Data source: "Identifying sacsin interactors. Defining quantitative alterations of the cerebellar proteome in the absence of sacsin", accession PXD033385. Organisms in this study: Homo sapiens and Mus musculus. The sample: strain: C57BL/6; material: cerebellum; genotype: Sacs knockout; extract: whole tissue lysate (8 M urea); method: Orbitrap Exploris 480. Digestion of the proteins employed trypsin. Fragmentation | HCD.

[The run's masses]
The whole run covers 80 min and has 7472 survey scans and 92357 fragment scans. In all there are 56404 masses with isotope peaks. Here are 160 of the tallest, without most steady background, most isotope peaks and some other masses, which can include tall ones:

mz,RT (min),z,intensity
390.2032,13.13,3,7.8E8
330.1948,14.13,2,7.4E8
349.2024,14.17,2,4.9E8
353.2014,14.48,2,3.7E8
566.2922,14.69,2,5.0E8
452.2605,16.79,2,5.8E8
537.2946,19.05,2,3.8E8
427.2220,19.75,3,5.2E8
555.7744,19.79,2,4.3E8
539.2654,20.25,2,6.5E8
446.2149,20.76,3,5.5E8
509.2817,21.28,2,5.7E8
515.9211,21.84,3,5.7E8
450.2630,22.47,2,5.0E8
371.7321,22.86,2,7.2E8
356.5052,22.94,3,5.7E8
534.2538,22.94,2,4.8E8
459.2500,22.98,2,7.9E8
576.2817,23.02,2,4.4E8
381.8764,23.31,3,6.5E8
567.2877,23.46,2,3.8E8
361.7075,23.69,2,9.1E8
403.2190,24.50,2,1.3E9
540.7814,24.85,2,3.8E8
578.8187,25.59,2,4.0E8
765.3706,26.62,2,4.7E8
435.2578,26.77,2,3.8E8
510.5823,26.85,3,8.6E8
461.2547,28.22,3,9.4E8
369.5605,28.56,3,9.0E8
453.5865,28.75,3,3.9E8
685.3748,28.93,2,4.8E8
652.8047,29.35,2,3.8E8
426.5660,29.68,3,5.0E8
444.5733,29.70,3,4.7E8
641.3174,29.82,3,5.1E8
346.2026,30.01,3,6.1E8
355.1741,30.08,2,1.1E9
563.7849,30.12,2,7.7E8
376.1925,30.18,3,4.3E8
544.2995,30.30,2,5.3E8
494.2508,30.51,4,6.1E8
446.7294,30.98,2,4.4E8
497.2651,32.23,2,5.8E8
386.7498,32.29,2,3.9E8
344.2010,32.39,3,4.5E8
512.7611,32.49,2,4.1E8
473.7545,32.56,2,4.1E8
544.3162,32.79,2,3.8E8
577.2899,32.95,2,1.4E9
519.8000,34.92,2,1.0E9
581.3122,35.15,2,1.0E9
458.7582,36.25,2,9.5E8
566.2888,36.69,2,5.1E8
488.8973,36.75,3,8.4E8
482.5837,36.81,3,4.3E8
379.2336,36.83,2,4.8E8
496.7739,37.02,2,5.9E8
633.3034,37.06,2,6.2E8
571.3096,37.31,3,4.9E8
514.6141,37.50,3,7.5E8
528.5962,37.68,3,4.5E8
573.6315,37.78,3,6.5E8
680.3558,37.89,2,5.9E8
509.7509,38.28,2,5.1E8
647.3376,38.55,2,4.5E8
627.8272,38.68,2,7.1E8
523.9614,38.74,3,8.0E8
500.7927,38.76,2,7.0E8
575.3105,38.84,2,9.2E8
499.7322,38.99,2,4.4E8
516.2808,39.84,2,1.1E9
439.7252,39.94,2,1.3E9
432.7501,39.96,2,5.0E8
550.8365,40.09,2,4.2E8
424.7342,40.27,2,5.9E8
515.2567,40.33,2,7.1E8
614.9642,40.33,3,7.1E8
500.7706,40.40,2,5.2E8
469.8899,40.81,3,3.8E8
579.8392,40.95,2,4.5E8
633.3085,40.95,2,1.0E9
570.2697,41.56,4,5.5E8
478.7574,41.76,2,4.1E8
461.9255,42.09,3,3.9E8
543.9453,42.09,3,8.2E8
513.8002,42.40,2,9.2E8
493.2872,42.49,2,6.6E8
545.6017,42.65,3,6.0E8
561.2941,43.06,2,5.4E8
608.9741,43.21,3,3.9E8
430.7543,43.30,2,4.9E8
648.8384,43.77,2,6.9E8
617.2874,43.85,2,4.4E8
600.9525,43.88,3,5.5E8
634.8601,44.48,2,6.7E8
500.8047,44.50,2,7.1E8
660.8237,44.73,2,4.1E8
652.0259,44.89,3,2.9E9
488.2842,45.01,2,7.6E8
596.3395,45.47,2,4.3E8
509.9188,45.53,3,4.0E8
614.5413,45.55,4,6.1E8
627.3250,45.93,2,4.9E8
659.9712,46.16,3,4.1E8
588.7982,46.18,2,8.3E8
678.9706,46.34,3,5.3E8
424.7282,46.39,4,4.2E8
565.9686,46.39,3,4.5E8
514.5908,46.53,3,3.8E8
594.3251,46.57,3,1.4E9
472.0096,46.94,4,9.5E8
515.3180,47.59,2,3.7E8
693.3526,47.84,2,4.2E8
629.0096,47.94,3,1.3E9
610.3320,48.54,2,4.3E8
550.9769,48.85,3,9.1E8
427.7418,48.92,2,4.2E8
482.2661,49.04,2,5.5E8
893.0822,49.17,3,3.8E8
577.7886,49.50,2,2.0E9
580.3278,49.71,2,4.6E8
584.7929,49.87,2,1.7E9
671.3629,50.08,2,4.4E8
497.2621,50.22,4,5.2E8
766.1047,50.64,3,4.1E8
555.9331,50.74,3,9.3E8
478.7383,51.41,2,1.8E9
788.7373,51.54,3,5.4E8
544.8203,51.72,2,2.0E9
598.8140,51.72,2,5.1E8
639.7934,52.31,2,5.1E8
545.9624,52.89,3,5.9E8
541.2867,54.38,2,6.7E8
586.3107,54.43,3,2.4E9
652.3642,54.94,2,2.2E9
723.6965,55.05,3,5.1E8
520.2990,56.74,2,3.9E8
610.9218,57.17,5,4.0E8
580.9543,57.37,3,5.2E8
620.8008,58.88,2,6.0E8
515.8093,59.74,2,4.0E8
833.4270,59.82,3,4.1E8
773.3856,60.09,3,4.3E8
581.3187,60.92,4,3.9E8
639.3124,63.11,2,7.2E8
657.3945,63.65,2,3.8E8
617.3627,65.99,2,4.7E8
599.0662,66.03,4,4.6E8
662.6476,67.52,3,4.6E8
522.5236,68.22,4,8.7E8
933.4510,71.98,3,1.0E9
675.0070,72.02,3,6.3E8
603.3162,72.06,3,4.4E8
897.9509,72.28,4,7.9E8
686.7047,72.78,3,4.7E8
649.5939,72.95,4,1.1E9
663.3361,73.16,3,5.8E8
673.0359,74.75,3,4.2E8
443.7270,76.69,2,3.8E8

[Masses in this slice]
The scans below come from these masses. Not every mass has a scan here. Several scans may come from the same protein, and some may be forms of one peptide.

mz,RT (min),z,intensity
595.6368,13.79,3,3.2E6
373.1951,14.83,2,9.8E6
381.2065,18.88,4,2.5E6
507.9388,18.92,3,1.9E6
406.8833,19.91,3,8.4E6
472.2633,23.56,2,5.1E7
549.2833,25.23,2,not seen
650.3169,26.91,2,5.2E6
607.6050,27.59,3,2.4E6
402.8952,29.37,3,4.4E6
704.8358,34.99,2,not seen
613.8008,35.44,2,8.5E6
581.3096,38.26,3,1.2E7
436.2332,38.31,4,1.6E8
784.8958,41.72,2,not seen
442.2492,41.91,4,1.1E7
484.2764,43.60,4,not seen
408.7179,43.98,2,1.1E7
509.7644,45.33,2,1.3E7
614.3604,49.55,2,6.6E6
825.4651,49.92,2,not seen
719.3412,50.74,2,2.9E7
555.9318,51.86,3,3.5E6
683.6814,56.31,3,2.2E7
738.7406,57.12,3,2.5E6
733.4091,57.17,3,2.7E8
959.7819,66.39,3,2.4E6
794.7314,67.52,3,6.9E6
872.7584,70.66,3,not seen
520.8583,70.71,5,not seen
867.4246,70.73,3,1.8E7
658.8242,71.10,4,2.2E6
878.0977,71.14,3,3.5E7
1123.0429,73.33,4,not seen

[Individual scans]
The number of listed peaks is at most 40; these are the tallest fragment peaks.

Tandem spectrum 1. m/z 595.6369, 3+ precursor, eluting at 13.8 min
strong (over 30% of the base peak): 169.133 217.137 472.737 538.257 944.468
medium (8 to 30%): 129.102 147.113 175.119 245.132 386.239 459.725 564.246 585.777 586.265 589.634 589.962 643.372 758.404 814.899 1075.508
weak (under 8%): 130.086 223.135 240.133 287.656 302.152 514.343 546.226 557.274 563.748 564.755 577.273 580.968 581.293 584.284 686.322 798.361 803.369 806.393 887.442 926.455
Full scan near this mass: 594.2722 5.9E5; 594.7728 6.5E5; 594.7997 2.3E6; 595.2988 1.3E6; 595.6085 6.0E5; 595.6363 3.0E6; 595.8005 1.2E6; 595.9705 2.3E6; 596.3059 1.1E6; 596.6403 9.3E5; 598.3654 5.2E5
Interpreted peaks:
  175.119 y1 +R
  223.135 y3^2 +NR
  287.656 y4^2 +E
  459.725 y7^2 +NTE
  814.899 y14^2
  557.274 y4-17
  686.322 y5-17
  806.393 y14-17^2
  589.634 precursor-18^3
  589.962 precursor-17^3
Call: RLQSIGT[Dehydrated]ENTEENRR, very weak, 15%; RLQS[Dehydrated]IGTENTEENRR, very weak, 10%; RLQSIGTE[Dehydrated]NTEENRR, very weak, 5%; anything else, moderate, 70%
From: Fructose-bisphosphate aldolase A (Aldoa, P05064), if the peptide is right

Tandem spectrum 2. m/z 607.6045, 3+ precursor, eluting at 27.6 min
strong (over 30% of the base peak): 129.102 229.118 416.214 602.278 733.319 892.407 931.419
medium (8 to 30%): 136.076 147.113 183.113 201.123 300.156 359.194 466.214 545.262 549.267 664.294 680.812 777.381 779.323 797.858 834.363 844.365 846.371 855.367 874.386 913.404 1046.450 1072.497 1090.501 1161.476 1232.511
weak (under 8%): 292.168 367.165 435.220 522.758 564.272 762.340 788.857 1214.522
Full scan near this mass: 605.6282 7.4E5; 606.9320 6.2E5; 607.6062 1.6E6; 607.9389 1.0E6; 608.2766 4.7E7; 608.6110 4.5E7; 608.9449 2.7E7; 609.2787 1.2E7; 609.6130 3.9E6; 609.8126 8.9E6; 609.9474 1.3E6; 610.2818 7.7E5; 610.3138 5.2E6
Interpreted peaks:
  147.113 y1 +K
  359.194 y3 +PD
  416.214 y4 +G
  545.262 y5 +E
  602.278 y6 +G
  229.118 b2 +LD
  300.156 b3 +A
  777.381 b7
  892.407 b8 +D
  1072.497 b10 +PT[Dehydrated]
  129.102 y1-18
  201.123 a2
  292.168 int YK
  136.076 imm Y
Call: LDAYKADDPT[Dehydrated]M[Oxidation]GEGPDK, weak, 50%; LDAYKADD[Dehydrated]P[Oxidation]TMGEGPDK, weak, 40%
From: Syntaxin-binding protein 1 (Stxbp1, O08599)

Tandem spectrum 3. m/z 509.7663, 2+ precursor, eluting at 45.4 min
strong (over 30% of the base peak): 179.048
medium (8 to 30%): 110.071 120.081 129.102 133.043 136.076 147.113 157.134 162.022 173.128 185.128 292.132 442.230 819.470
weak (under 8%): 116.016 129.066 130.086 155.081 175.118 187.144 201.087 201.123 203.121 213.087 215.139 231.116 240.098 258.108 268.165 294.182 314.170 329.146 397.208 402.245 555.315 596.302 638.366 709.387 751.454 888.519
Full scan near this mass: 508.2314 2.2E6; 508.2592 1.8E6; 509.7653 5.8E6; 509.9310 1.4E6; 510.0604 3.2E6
Interpreted peaks:
  179.048 y1 +C[Carbamidomethyl]
  292.132 y2 +L
  185.128 b2 +LA
  314.170 b3 +E
  442.230 b4 +Q
  555.315 b5 +I
  709.387 b7-18
  157.134 a2
  187.144 int TL-28
  201.087 int AE
  215.139 int TL
  240.098 int EQ-18
  258.108 int EQ
  329.146 int AEQ
  133.043 imm C(cam)
Call: LAEQIATLC[Carbamidomethyl], very strong, 99%
From: Syntaxin-binding protein 1 (Stxbp1, O08599)

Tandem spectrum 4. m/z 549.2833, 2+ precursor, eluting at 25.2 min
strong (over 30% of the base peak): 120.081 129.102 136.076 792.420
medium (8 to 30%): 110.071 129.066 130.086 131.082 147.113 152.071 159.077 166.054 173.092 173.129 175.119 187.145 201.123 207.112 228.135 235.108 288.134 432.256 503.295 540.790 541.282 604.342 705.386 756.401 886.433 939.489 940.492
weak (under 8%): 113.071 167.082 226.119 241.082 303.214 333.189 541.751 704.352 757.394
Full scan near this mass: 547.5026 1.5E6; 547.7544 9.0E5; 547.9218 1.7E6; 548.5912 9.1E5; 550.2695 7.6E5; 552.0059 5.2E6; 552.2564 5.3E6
Interpreted peaks:
  175.119 y1 +R
  333.189 y3 +SA
  432.256 y4 +V
  503.295 y5 +A
  604.342 y6 +T
  705.386 y7 +T
  792.420 y8 +S
  939.489 y9 +F
  159.077 b2 +AS
  288.134 b3-18
  131.082 a2
  173.092 int TA
  207.112 int SF-28
  235.108 int SF
  120.081 imm F
  940.492 y9 M+1
Call: ASFSTTAVSAR, very strong, 99%
From: Syntaxin-binding protein 1 (Stxbp1, O08599)

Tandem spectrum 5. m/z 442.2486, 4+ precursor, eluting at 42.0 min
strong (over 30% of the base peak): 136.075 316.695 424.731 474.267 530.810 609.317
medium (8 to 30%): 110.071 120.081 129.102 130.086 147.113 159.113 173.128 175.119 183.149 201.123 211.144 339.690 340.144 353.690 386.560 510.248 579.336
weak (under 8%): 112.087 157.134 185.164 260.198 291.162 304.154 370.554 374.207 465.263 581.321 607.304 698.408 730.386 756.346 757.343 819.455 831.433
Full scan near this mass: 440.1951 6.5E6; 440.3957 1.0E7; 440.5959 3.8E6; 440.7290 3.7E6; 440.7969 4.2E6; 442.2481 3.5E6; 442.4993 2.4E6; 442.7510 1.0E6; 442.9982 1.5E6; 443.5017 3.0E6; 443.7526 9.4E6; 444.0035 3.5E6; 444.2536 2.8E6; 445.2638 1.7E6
Interpreted peaks:
  175.119 y1 +R
  316.695 y5^2
  374.207 y6^2 +D
  424.731 y7^2 +T
  474.267 y8^2 +V
  530.810 y9^2 +I
  579.336 y10^2 +P
  386.560 y10^3
  340.144 b3 +MAH
  510.248 b5 +LG
  609.317 b6 +V
  353.690 b7^2 +P
  819.455 b8 +I
  730.386 y6-17
  831.433 y7-17
  465.263 y8-18^2
  581.321 a6
  173.128 int VT-28
  183.149 int PI-28
  201.123 int VT
  211.144 int PI
  110.071 imm H
  112.087 imm R-17
Call: MAHLGVPIVTDSTLRR, very strong, 99%
From: Syntaxin-binding protein 1 (Stxbp1, O08599)

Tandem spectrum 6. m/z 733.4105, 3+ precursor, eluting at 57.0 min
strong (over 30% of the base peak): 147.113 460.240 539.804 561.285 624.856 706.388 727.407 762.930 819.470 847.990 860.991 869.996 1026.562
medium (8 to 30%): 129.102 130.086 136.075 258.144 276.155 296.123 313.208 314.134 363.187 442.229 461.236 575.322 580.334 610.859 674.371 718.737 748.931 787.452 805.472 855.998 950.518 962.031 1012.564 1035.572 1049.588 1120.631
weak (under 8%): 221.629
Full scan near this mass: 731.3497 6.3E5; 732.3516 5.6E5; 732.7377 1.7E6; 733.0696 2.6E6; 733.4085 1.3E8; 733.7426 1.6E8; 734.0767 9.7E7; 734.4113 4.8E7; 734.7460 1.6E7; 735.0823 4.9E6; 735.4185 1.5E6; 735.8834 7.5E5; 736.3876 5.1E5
Interpreted peaks:
  147.113 y1 +K
  276.155 y2 +E
  363.187 y3 +S
  460.240 y4 +P
  561.285 y5 +T
  674.371 y6 +I
  787.452 y7 +L
  950.518 y8 +Y
  1049.588 y9 +V
  1120.631 y10 +A
  313.208 b2 +RR
  221.629 b3^2 +E
  539.804 b9^2
  575.322 b10^2 +A
  624.856 b11^2 +V
  706.388 b12^2 +Y
  762.930 b13^2 +L
  819.470 b14^2 +I
  869.996 b15^2 +T
  962.031 b17^2 +PS
  1026.562 b18^2 +E
  129.102 y1-18
  130.086 y1-17
  258.144 y2-18
  442.229 y4-18
  1012.564 y18-18^2
  860.991 b15-18^2
  727.407 precursor-18^3
  296.123 int PSE-18
  314.134 int PSE
  136.075 imm Y
Call: RREPLPSLEAVYLITPSEK, very strong, 99%
From: Syntaxin-binding protein 1 (Stxbp1, O08599)

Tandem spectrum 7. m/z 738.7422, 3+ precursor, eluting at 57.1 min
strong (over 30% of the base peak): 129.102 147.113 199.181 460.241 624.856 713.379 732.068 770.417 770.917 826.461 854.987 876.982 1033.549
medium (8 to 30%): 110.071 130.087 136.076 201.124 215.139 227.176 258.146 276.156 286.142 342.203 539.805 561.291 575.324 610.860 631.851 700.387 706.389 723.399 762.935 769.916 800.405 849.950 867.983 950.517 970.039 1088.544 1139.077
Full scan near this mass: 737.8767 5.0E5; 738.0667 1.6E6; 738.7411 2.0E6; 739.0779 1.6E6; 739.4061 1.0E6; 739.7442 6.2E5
Interpreted peaks: no assignments
Call: none found

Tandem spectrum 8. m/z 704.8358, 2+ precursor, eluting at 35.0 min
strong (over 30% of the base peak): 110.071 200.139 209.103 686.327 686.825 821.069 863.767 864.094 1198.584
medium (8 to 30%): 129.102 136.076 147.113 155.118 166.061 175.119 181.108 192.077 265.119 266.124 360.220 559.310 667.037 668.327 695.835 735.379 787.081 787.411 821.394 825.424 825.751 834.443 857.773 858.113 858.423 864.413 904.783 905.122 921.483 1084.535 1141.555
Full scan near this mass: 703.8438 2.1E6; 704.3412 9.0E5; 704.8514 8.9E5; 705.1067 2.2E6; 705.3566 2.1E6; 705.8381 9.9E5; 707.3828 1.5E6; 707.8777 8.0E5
Interpreted peaks:
  147.113 y1 +K
  559.310 y5
  129.102 y1-18
  265.119 a2
  695.835 precursor-18^2
  110.071 imm H
  136.076 imm Y
Call: EYYASHVPESVK, very weak, 30%; anything else, moderate, 70%
From: 3'(2'),5'-bisphosphate nucleotidase 1 (Bpnt1, Q9Z0S1), if the peptide is right

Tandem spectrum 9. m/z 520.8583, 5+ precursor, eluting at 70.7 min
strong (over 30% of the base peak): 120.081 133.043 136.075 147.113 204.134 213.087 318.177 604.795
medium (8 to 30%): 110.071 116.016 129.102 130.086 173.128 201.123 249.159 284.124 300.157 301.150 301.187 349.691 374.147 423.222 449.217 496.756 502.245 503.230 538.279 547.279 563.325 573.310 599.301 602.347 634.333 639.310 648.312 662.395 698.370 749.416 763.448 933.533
Interpreted peaks:
  147.113 y1 +K
  602.347 y5
  749.416 y6 +F
  933.533 y8 +AL
  573.310 y10^2 +PD
  599.301 b5
  300.157 b5^2
  698.370 b6 +V
  349.691 b6^2
  423.222 b7^2 +F
  496.756 b8^2 +F
  547.279 b9^2 +T
  604.795 b10^2 +D
  648.312 b11^2 +S
  129.102 y1-18
  130.086 y1-17
  538.279 b9-18^2
  639.310 b11-18^2
  213.087 int PD
  284.124 int PDA
  110.071 imm H
  120.081 imm F
  133.043 imm C(cam)
  136.075 imm Y
Call: YRAAHVFFTDSC[Carbamidomethyl]PDALFNELVK, very strong, 99%
From: Syntaxin-binding protein 1 (Stxbp1, O08599)

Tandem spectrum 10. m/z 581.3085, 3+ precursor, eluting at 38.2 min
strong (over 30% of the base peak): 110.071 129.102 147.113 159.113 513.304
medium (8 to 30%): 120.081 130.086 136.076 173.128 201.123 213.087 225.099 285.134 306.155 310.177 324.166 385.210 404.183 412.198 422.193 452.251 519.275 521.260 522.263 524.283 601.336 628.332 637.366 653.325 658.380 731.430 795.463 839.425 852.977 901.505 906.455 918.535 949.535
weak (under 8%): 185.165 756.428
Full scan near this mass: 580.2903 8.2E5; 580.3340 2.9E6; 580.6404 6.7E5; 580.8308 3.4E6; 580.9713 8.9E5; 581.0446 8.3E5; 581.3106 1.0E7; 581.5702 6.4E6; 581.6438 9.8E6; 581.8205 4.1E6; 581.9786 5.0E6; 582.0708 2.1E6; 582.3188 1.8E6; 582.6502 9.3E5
Interpreted peaks:
  147.113 y1 +K
  513.304 y5
  628.332 y6 +D
  756.428 y7 +K
  452.251 y8^2 +F
  519.275 y14^3
  324.166 b3 +SVH
  524.283 b5 +SL
  637.366 b6 +I
  839.425 b8 +SD
  129.102 y1-18
  130.086 y1-17
  201.123 y2-17
  306.155 b3-18
  159.113 a2
  213.087 int DP
  225.099 int HS
  110.071 imm H
  120.081 imm F
Call: SVHSLISDFKDPPTAK, very strong, 99%
From: Syntaxin-binding protein 1 (Stxbp1, O08599)

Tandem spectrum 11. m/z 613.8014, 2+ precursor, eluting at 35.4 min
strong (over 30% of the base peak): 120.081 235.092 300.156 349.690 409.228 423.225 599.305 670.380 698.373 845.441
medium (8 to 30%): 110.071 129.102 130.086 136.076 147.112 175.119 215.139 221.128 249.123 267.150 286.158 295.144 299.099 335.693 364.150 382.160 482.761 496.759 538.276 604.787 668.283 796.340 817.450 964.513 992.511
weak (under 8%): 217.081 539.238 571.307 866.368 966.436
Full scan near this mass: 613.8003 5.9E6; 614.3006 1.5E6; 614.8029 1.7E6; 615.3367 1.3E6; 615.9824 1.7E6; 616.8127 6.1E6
Relative to scan 9, this peptide measures about 1373.67 Da lighter. Recurring here: scan 9's b5, b5^2, b6, b6^2, b7^2 and b8^2.
Interpreted peaks:
  235.092 y2 +TD
  382.160 y3 +F
  599.305 b5
  300.156 b5^2
  698.373 b6 +V
  349.690 b6^2
  845.441 b7 +F
  423.225 b7^2
  992.511 b8 +F
  496.759 b8^2
  217.081 y2-18
  364.150 y3-18
  538.276 b9-18^2
  571.307 a5
  670.380 a6
  817.450 a7
  964.513 a8
  221.128 int FT-28
  249.123 int FT
  267.150 int FF-28
  295.144 int FF
  110.071 imm H
  120.081 imm F
  136.076 imm Y
Call: YRAAHVFFTD, moderate, 75%; anything else, very weak, 25%
From: Syntaxin-binding protein 1 (Stxbp1, O08599), if the peptide is right

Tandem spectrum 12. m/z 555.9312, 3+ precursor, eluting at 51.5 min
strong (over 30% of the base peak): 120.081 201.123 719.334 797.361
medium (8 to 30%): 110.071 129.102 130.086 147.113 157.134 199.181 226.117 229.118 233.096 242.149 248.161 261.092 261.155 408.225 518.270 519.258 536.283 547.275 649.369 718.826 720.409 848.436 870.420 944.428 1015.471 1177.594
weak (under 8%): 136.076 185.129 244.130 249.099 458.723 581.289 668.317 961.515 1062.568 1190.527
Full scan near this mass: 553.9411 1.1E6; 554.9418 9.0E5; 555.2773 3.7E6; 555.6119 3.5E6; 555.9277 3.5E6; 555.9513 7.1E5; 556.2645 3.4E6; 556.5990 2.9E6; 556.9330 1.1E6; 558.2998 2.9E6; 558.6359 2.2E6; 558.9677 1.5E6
Interpreted peaks:
  147.113 y1 +K
  248.161 y2 +T
  848.436 y7
  961.515 y8 +I
  1062.568 y9 +T
  1177.594 y10 +D
  229.118 b2 +DI
  1190.527 b10
  129.102 y1-18
  130.086 y1-17
  201.123 a2
Call: DIMEDTIEDKLDTK, strong, 90%
From: Syntaxin-binding protein 1 (Stxbp1, O08599)

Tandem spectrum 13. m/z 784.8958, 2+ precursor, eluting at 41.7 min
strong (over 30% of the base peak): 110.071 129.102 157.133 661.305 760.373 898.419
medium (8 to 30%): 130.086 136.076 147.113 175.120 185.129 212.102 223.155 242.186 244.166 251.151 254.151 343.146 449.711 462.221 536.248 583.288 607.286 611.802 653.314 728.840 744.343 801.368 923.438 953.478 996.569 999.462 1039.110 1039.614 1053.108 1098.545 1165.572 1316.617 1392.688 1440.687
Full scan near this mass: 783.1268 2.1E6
Interpreted peaks:
  147.113 y1 +K
  536.248 y4 +C[Carbamidomethyl]TQ
  607.286 y5 +A
  744.343 y6 +H
  801.368 y7 +G
  898.419 y8 +P
  449.711 y8^2
  999.462 y9 +T
  1098.545 y10 +V
  1440.687 y13 +PNM
  129.102 y1-18
  130.086 y1-17
  343.146 int PNM
  110.071 imm H
Call: KPNMVTPGHAC[Carbamidomethyl]TQK, strong, 90%
From: Fructose-bisphosphate aldolase A (Aldoa, P05064)

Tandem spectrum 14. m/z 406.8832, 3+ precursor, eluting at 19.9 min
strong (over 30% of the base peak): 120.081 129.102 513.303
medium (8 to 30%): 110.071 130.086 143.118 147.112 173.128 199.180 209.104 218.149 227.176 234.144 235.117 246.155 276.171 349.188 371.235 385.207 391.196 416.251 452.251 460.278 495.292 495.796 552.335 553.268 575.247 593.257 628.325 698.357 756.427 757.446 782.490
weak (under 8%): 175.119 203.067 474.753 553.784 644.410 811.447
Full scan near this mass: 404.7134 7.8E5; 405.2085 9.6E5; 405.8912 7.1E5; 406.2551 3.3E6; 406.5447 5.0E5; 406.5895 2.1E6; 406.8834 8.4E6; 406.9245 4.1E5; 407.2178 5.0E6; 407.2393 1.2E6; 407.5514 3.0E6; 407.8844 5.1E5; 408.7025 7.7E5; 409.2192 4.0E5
Compared with scan 10, the neutral mass is about 523.28 Da lighter. Recurring here: scan 10's y1, y5, y6, y7 and y8^2.
Interpreted peaks:
  147.112 y1 +K
  218.149 y2 +A
  416.251 y4 +PT
  513.303 y5 +P
  628.325 y6 +D
  756.427 y7 +K
  452.251 y8^2 +F
  129.102 y1-18
  130.086 y1-17
  495.292 y5-18
  173.128 a2
  391.196 int DFK
  120.081 imm F
Call: ISDFKDPPTAK, very strong, 99%
From: Syntaxin-binding protein 1 (Stxbp1, O08599)

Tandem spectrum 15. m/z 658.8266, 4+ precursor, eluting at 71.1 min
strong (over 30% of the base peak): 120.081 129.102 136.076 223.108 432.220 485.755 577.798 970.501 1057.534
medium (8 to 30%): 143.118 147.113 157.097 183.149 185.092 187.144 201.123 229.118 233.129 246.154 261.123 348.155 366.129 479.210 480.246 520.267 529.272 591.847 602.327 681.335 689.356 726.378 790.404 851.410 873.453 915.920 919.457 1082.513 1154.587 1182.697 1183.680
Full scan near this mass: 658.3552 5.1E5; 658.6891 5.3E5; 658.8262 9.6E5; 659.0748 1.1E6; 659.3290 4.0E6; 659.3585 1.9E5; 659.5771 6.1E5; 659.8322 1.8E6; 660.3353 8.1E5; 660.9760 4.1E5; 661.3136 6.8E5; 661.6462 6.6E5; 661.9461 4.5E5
Interpreted peaks:
  246.154 y2 +AR
  432.220 y4 +GE
  602.327 y6 +GI
  790.404 y8 +TS
  919.457 y9 +E
  1082.513 y10 +Y
  851.410 y15^2
  915.920 y16^2 +E
  366.129 b3 +SYD
  479.210 b4 +L
  689.356 b6 +LP
  223.108 a2
  136.076 imm Y
Call: SYDLLPIENDVYKYETSGIGEAR, very strong, 99%
From: Syntaxin-binding protein 1 (Stxbp1, O08599)

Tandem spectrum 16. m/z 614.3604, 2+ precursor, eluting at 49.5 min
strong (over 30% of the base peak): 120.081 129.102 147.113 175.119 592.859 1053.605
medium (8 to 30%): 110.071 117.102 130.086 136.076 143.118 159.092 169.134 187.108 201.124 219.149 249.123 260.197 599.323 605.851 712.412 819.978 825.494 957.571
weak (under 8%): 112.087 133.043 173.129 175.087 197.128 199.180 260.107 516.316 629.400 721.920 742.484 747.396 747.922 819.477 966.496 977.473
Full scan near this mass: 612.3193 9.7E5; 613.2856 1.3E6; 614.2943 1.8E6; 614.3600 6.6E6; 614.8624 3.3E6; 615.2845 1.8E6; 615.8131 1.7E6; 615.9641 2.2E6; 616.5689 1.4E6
Interpreted peaks:
  175.119 y1 +R
  516.316 y4 +ILD
  629.400 y5 +L
  742.484 y6 +L
  957.571 y8 +SQ
  599.323 b5
  712.412 b6 +L
  825.494 b7 +I
  1053.605 b9 +LD
  605.851 precursor-17^2
  112.087 imm R-17
Call: [Carbamyl]-ARSQLLILDR, weak, 60%; anything else, weak, 40%
From: Syntaxin-binding protein 1 (Stxbp1, O08599), if the peptide is right

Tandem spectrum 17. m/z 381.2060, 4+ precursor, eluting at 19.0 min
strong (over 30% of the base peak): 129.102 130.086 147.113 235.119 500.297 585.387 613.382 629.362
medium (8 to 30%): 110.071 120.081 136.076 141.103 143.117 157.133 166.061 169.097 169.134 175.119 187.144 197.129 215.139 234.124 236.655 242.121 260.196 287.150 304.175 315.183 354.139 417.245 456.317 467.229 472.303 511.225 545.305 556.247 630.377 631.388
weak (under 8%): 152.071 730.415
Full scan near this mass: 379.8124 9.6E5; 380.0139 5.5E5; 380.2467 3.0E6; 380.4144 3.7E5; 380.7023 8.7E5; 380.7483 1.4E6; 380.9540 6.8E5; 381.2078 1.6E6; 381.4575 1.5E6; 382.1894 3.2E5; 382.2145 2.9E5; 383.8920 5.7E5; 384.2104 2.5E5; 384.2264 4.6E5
Interpreted peaks:
  147.113 y1 +K
  629.362 y5
  315.183 y5^2
  730.415 y6 +T
  511.225 b4
  129.102 y1-18
  130.086 y1-17
  136.076 imm Y
Call: SYPYPALTPEQKK, strong, 90%
From: a variant or close relative of Fructose-bisphosphate aldolase A (Aldoa, P05064)

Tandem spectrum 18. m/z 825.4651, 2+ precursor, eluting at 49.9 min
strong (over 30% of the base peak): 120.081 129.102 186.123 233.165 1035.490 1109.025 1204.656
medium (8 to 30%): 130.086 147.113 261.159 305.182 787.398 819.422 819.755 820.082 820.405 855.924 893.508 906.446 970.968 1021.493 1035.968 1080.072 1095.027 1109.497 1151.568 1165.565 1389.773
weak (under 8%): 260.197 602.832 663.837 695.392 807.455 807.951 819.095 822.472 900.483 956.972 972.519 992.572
Interpreted peaks:
  147.113 y1 +K
  305.182 y3 +SA
  822.472 y7
  893.508 y8 +A
  992.572 y9 +V
  1204.656 y11 +PD
  602.832 y11^2
  1389.773 y13 +GK
  695.392 y13^2
  261.159 b2 +FI
  129.102 y1-18
  130.086 y1-17
  233.165 a2
  120.081 imm F
Call: FIGKPDVAYQLISAK, very strong, 99%
From: Synaptosomal-associated protein 47 (Snap47, Q8R570)

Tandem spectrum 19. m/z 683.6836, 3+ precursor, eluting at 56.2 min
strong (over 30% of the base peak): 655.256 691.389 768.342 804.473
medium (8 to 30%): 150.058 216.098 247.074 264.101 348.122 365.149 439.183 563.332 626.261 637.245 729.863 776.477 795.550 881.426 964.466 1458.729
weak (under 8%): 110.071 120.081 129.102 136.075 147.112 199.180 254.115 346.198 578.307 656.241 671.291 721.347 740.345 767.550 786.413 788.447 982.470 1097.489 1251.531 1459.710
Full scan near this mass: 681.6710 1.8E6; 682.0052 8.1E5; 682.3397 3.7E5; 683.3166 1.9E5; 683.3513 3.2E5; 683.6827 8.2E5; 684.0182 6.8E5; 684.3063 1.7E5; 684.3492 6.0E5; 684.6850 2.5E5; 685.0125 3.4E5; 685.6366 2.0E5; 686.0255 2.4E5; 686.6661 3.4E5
Interpreted peaks:
  150.058 y1 +M
  264.101 y2 +N
  365.149 y3 +T
  563.332 b5
  691.389 b6 +Q
  346.198 b6^2
  804.473 b7 +I
  1458.729 b13
  729.863 b13^2
  786.413 b14^2 +I
  247.074 y2-17
  348.122 y3-17
  721.347 b13-17^2
  199.180 a2
  776.477 a7
  216.098 int TN
  439.183 int PPED
  655.256 int PPEDSE
  671.291 int PEDSEI
  110.071 imm H
Call: LIQHAQIPPEDSEIITNM, strong, 90%
From: Syntaxin-binding protein 1 (Stxbp1, O08599)

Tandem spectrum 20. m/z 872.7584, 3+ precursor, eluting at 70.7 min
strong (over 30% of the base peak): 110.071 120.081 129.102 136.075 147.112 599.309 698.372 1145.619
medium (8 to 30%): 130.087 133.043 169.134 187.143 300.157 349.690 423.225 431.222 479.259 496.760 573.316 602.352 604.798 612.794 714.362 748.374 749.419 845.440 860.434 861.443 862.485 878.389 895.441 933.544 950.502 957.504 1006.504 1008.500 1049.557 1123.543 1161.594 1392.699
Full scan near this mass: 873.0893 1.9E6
Interpreted peaks: no assignments
Call: unknown

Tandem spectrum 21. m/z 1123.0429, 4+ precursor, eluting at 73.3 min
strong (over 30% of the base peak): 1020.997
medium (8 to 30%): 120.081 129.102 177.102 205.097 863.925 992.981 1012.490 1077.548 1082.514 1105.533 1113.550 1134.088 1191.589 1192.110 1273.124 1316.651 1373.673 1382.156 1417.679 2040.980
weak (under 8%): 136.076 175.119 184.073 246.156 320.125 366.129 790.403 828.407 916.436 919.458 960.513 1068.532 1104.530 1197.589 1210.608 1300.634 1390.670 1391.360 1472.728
Compared with scan 15, the neutral mass is about 1856.87 Da heavier. Recurring here: that scan's y2, y8, y9 and y10.
Interpreted peaks:
  175.119 y1 +R
  246.156 y2 +A
  790.403 y8
  919.458 y9 +E
  1082.514 y10 +Y
  1210.608 y11 +K
  1373.673 y12 +Y
  1472.728 y13 +V
  2040.980 y18
  1020.997 y18^2
  1077.548 y19^2 +L
  1134.088 y20^2 +L
  1191.589 y21^2 +D
  1273.124 y22^2 +Y
  1316.651 y23^2 +S
  1382.156 y24^2 +M
  1417.679 y25^2 +A
  1390.670 y37^3
  205.097 b2 +GF
  320.125 b3 +D
  828.407 b15^2
  863.925 b16^2 +A
  1012.490 y18-17^2
  1068.532 y19-18^2
  177.102 a2
  366.129 int SYD
  120.081 imm F
  136.076 imm Y
Call: GFDPSSPVLHELTFQAMSYDLLPIENDVYKYETSGIGEAR, strong, 90%
From: Syntaxin-binding protein 1 (Stxbp1, O08599)

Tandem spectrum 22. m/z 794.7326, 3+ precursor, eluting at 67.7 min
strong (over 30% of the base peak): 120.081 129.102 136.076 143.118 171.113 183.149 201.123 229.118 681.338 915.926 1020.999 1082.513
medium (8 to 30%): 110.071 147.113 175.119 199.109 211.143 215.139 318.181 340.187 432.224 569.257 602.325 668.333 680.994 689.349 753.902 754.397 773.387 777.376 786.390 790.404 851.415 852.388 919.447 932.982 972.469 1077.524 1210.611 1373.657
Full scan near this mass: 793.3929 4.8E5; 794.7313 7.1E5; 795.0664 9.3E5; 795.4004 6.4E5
Relative to scan 15, the neutral mass is about 250.10 Da lighter. The peaks in common include that scan's y4, y6, y8, y9, y10, y15^2 and y16^2.
Interpreted peaks:
  175.119 y1 +R
  432.224 y4 +GEA
  602.325 y6 +GI
  689.349 y7 +S
  790.404 y8 +T
  919.447 y9 +E
  1082.513 y10 +Y
  1210.611 y11 +K
  1373.657 y12 +Y
  851.415 y15^2 +NDV
  915.926 y16^2 +E
  972.469 y17^2 +I
  1020.999 y18^2 +P
  1077.524 y19^2 +L
  229.118 b2 +DL
  773.387 y8-17
  201.123 a2
  143.118 int GI-28
  171.113 int GI
  183.149 int LP-28
  211.143 int LP
  340.187 int PIE
  569.257 int PIEND
  136.076 imm Y
Call: DLLPIENDVYKYETSGIGEAR, very strong, 99%
From: Syntaxin-binding protein 1 (Stxbp1, O08599)

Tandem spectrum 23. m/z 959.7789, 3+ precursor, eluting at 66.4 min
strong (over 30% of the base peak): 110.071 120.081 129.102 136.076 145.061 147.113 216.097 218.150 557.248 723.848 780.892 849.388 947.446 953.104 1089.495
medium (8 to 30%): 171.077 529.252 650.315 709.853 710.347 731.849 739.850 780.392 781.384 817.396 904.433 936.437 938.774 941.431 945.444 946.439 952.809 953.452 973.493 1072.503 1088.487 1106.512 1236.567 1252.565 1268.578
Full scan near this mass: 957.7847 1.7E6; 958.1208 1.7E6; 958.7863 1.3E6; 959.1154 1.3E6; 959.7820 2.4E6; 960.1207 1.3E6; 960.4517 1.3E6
Interpreted peaks:
  147.113 y1 +K
  904.433 y7
  739.850 y13^2
  1072.503 b8
  129.102 y1-18
  1268.578 b10-17
Call: QQC[Carbamidomethyl]LREEQVNNSTVSEAEQEELQ[Deamidated]K, very weak, 20%; QQC[Carbamidomethyl]LREEQVNNSTVSEAEQ[Deamidated]EELQK, very weak, 10%; QQC[Carbamidomethyl]LREEQVNNSTVSEAEQEELQK with an M+1 precursor, very weak, 5%; QQC[Carbamidomethyl]LREEQVNN[Deamidated]STVSEAEQEELQK, very weak, 5%; anything else, weak, 60%
From: FYVE and coiled-coil domain-containing protein 1 (Fyco1, Q8VDC1), if the peptide is right

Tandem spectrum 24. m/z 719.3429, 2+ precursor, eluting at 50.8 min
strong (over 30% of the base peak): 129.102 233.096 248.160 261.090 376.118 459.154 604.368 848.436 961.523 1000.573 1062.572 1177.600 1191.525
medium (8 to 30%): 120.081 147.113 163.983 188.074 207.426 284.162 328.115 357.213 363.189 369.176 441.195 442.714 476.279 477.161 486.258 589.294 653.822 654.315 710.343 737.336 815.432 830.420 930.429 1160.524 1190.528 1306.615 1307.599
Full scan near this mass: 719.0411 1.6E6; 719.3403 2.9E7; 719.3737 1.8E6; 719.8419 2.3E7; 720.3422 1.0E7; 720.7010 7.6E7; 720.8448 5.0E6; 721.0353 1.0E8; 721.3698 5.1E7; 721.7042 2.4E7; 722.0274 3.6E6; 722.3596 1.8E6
Compared with scan 12, the neutral mass is about 228.10 Da lighter. Shared peaks include that scan's y1, y2, y7, y8, y9 and y10.
Interpreted peaks:
  147.113 y1 +K
  248.160 y2 +T
  363.189 y3 +D
  476.279 y4 +L
  604.368 y5 +K
  848.436 y7 +ED
  961.523 y8 +I
  1062.572 y9 +T
  1177.600 y10 +D
  589.294 y10^2
  653.822 y11^2 +E
  261.090 b2 +ME
  376.118 b3 +D
  477.161 b4 +T
  1190.528 b10
  129.102 y1-18
  830.420 y7-18
  459.154 b4-18
  233.096 a2
  710.343 precursor-18^2
  357.213 int DKL
  486.258 int IEDK
Call: MEDTIEDKLDTK, very strong, 99%
From: Syntaxin-binding protein 1 (Stxbp1, O08599)

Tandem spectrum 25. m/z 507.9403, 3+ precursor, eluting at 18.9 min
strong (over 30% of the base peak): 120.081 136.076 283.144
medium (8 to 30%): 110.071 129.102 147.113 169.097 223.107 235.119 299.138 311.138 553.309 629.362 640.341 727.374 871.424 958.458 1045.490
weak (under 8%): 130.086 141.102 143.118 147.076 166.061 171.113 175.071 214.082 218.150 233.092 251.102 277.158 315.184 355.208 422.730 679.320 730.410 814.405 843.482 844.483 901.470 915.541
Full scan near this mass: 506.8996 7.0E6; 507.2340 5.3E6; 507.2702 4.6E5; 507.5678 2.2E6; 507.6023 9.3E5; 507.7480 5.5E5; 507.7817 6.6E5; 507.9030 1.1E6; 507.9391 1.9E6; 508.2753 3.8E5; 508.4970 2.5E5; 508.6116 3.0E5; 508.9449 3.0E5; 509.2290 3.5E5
Interpreted peaks:
  147.113 y1 +K
  629.362 y5
  315.184 y5^2
  730.410 y6 +T
  235.119 b2 +PH
  679.320 b6
  129.102 y1-18
  130.086 y1-17
  110.071 imm H
  136.076 imm Y
Call: PHP[Oxidation]YPALTPEQKK, very weak, 20%; PHPYP[Oxidation]ALTPEQKK, very weak, 20%; anything else, weak, 60%
From: Fructose-bisphosphate aldolase A (Aldoa, P05064), if the peptide is right

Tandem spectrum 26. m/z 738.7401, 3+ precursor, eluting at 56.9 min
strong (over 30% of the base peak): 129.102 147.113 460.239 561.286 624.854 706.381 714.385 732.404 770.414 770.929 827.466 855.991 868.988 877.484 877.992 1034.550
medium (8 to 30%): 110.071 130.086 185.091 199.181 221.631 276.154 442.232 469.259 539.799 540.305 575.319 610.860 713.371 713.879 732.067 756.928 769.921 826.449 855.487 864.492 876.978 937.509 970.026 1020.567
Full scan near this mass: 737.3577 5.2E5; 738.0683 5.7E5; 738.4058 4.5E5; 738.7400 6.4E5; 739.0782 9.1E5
Interpreted peaks: no assignments
Call: not identified

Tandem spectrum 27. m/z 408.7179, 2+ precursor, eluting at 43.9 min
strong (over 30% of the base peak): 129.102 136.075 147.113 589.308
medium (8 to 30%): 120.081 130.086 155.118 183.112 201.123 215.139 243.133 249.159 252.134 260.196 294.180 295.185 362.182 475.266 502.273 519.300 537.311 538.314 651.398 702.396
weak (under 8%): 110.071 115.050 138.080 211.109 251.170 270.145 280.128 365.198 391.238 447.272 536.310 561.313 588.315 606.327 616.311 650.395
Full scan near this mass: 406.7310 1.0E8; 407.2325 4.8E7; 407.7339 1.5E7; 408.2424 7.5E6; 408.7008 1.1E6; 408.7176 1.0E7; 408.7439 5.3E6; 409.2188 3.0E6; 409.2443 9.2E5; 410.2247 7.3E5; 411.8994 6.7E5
Interpreted peaks:
  147.113 y1 +K
  260.196 y2 +L
  391.238 y3 +M
  519.300 y4 +Q
  606.327 y5 +S
  211.109 b2 +D[Dehydrated]L
  129.102 y1-18
  130.086 y1-17
  502.273 y4-17
  588.315 y5-18
  589.308 y5-17
  702.396 y6-17
  280.128 b3-18
  183.112 a2
  270.145 a3
Call: D[Dehydrated]LSQMLK, strong, 85%; anything else, very weak, 15%
From: Syntaxin-binding protein 1 (Stxbp1, O08599) (or a close relative)

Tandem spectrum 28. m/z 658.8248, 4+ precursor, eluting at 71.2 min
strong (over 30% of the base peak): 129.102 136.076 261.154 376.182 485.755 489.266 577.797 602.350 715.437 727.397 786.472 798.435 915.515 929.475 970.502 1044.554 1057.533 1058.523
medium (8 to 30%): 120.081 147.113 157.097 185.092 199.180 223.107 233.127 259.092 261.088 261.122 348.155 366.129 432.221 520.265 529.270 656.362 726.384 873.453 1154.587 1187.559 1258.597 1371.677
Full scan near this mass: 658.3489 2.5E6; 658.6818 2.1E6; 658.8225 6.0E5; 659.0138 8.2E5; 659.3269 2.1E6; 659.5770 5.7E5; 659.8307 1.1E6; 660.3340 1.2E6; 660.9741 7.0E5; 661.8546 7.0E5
Interpreted peaks: no assignments
Call: no reliable match

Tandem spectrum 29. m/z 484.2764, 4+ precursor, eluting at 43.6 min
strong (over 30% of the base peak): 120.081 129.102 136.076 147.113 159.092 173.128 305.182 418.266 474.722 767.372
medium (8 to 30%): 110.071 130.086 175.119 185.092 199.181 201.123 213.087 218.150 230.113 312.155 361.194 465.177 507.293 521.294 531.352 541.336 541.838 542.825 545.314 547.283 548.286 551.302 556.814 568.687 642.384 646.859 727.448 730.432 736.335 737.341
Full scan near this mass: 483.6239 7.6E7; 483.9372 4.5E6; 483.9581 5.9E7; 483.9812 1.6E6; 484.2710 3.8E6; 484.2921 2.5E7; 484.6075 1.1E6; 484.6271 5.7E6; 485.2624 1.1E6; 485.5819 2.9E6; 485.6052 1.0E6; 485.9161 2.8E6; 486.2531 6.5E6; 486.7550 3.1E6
Relative to scan 18, this peptide measures about 284.16 Da heavier. Shared peaks include that scan's y1 and y3. Shifted by that mass: that scan's b2 to 545.314 (b4 here).
Interpreted peaks:
  147.113 y1 +K
  218.150 y2 +A
  305.182 y3 +S
  418.266 y4 +I
  531.352 y5 +L
  545.314 b4
  730.432 b6 +GK
  521.294 b9^2 +PDV
  556.814 b10^2 +A
  129.102 y1-18
  130.086 y1-17
  201.123 y2-17
  642.384 y6-17
  312.155 int PDV
  120.081 imm F
  136.076 imm Y
Call: QRFIGKPDVAYQLISAK, very strong, 99%
From: Synaptosomal-associated protein 47 (Snap47, Q8R570)

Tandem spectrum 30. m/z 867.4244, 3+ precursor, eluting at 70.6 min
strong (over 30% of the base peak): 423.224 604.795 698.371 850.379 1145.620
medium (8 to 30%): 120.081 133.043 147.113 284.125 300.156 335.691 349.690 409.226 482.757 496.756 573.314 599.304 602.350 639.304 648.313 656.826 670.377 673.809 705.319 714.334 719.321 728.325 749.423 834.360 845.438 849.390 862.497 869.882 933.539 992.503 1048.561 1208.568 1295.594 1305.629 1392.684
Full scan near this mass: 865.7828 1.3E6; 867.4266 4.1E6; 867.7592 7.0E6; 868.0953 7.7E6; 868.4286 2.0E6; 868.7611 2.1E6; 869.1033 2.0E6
The same neutral mass as scan 9, at another charge and at about the same time. Shared peaks include scan 9's b8^2, b10^2, b11^2, y1, y5, y6, y8 and y10^2.
Interpreted peaks:
  147.113 y1 +K
  602.350 y5
  749.423 y6 +F
  862.497 y7 +L
  933.539 y8 +A
  1048.561 y9 +D
  1145.620 y10 +P
  573.314 y10^2
  1392.684 y12 +SC[Carbamidomethyl]
  599.304 b5
  300.156 b5^2
  698.371 b6 +V
  349.690 b6^2
  845.438 b7 +F
  423.224 b7^2
  992.503 b8 +F
  496.756 b8^2
  1208.568 b10 +TD
  604.795 b10^2
  648.313 b11^2 +S
  728.325 b12^2 +C[Carbamidomethyl]
  834.360 b14^2 +PD
  869.882 b15^2 +A
  639.304 b11-18^2
  719.321 b12-18^2
  670.377 a6
  284.125 int PDA
  120.081 imm F
  133.043 imm C(cam)
Call: YRAAHVFFTDSC[Carbamidomethyl]PDALFNELVK, very strong, 99%
From: Syntaxin-binding protein 1 (Stxbp1, O08599)

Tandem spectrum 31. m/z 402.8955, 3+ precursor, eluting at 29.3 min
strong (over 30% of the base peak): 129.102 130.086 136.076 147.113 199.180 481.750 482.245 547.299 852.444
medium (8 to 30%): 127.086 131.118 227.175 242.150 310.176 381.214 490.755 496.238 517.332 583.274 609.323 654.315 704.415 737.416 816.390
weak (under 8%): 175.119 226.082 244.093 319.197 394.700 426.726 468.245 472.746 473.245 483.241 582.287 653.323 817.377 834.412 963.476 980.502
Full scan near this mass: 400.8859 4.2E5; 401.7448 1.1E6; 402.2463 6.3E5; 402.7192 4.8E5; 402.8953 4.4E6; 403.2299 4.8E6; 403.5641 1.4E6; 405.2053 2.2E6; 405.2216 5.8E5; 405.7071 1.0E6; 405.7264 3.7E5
Interpreted peaks:
  147.113 y1 +K
  310.176 y2 +Y
  381.214 y3 +A
  496.238 y4 +D
  609.323 y5 +L
  737.416 y6 +K
  852.444 y7 +D
  426.726 y7^2
  980.502 y8 +Q
  490.755 y8^2
  547.299 y9^2 +I
  227.175 b2 +LI
  129.102 y1-18
  130.086 y1-17
  963.476 y8-17
  481.750 y8-18^2
  482.245 y8-17^2
  199.180 a2
  242.150 int IQ
  244.093 int QD
  136.076 imm Y
Call: LIQDKLDAYK, very strong, 99%
From: Syntaxin-binding protein 1 (Stxbp1, O08599)

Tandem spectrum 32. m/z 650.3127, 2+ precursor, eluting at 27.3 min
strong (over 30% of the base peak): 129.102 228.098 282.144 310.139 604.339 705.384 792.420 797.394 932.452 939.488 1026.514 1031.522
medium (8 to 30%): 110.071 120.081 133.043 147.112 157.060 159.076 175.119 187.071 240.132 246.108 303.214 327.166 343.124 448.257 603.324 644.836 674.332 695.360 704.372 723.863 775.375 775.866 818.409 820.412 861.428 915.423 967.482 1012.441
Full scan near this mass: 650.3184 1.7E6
Relative to scan 4, this peptide measures about 202.06 Da heavier. Recurring here: that scan's y1, y6, y7, y8 and y9.
Interpreted peaks:
  175.119 y1 +R
  604.339 y6
  705.384 y7 +T
  792.420 y8 +S
  939.488 y9 +F
  246.108 b3 +SSA
  157.060 b2-18
  228.098 b3-18
  343.124 b4-18
  120.081 imm F
Call: SSAS[Formyl]FSTTAVSAR, strong, 90%
From: Syntaxin-binding protein 1 (Stxbp1, O08599)

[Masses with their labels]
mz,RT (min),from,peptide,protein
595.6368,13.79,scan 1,RLQSIGT[Dehydrated]ENTEENRR (only a guess),"Aldoa, if the peptide is right"
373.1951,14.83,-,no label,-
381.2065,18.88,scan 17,SYPYPALTPEQKK,a variant or close relative of Aldoa
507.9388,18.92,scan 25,PHP[Oxidation]YPALTPEQKK (only a guess),"Aldoa, if the peptide is right"
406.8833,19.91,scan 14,ISDFKDPPTAK,Stxbp1
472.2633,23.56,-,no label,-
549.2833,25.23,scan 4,ASFSTTAVSAR,Stxbp1
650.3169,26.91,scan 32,SSAS[Formyl]FSTTAVSAR,Stxbp1
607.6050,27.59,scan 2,LDAYKADDPT[Dehydrated]M[Oxidation]GEGPDK (site uncertain),Stxbp1
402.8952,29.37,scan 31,LIQDKLDAYK,Stxbp1
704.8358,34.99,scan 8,EYYASHVPESVK (only a guess),"Bpnt1, if the peptide is right"
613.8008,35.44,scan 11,YRAAHVFFTD (uncertain),"Stxbp1, if the peptide is right"
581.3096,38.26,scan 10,SVHSLISDFKDPPTAK,Stxbp1
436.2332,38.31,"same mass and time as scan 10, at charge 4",SVHSLISDFKDPPTAK,Stxbp1
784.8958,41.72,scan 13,KPNMVTPGHAC[Carbamidomethyl]TQK,Aldoa
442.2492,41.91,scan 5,MAHLGVPIVTDSTLRR,Stxbp1
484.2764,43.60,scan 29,QRFIGKPDVAYQLISAK,Snap47
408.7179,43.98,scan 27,D[Dehydrated]LSQMLK,Stxbp1 (or a close relative)
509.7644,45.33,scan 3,LAEQIATLC[Carbamidomethyl],Stxbp1
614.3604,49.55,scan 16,[Carbamyl]-ARSQLLILDR (uncertain),"Stxbp1, if the peptide is right"
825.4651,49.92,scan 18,FIGKPDVAYQLISAK,Snap47
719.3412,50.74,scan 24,MEDTIEDKLDTK,Stxbp1
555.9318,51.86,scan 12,DIMEDTIEDKLDTK,Stxbp1
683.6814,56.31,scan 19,LIQHAQIPPEDSEIITNM,Stxbp1
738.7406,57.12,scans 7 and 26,no label,-
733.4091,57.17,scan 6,RREPLPSLEAVYLITPSEK,Stxbp1
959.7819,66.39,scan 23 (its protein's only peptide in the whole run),QQC[Carbamidomethyl]LREEQVNNSTVSEAEQEELQ[Deamidated]K (only a guess),"Fyco1, if the peptide is right (rests on one peptide)"
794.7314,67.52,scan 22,DLLPIENDVYKYETSGIGEAR,Stxbp1
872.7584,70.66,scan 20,no label,-
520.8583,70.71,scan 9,YRAAHVFFTDSC[Carbamidomethyl]PDALFNELVK,Stxbp1
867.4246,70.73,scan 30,YRAAHVFFTDSC[Carbamidomethyl]PDALFNELVK,Stxbp1
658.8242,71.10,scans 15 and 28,SYDLLPIENDVYKYETSGIGEAR,Stxbp1
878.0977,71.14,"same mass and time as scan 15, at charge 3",SYDLLPIENDVYKYETSGIGEAR,Stxbp1
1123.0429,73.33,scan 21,GFDPSSPVLHELTFQAMSYDLLPIENDVYKYETSGIGEAR,Stxbp1

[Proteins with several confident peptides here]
- Scans 2, 3, 4, 5, 6, 9, 10, 12, 14, 15, 19, 21, 22, 24, 27, 30, 31 and 32: 17 peptides of Syntaxin-binding protein 1 (Stxbp1, O08599). These scans cover residues 64-120, 172-180, 204-225, 236-275, 326-332, 426-458, 484-497 and 506-518 of its 594 residues. 1 of the peptides could also come from a close relative. Scans 11 and 16 may belong here too.
- Scans 13 and 17: 2 peptides of Fructose-bisphosphate aldolase A (Aldoa, P05064) or of its close relatives. Scans 1 and 25 may belong here too.
- Scans 18 and 29: 2 peptides of Synaptosomal-associated protein 47 (Snap47, Q8R570). These scans cover residues 269-285 of its 413 residues.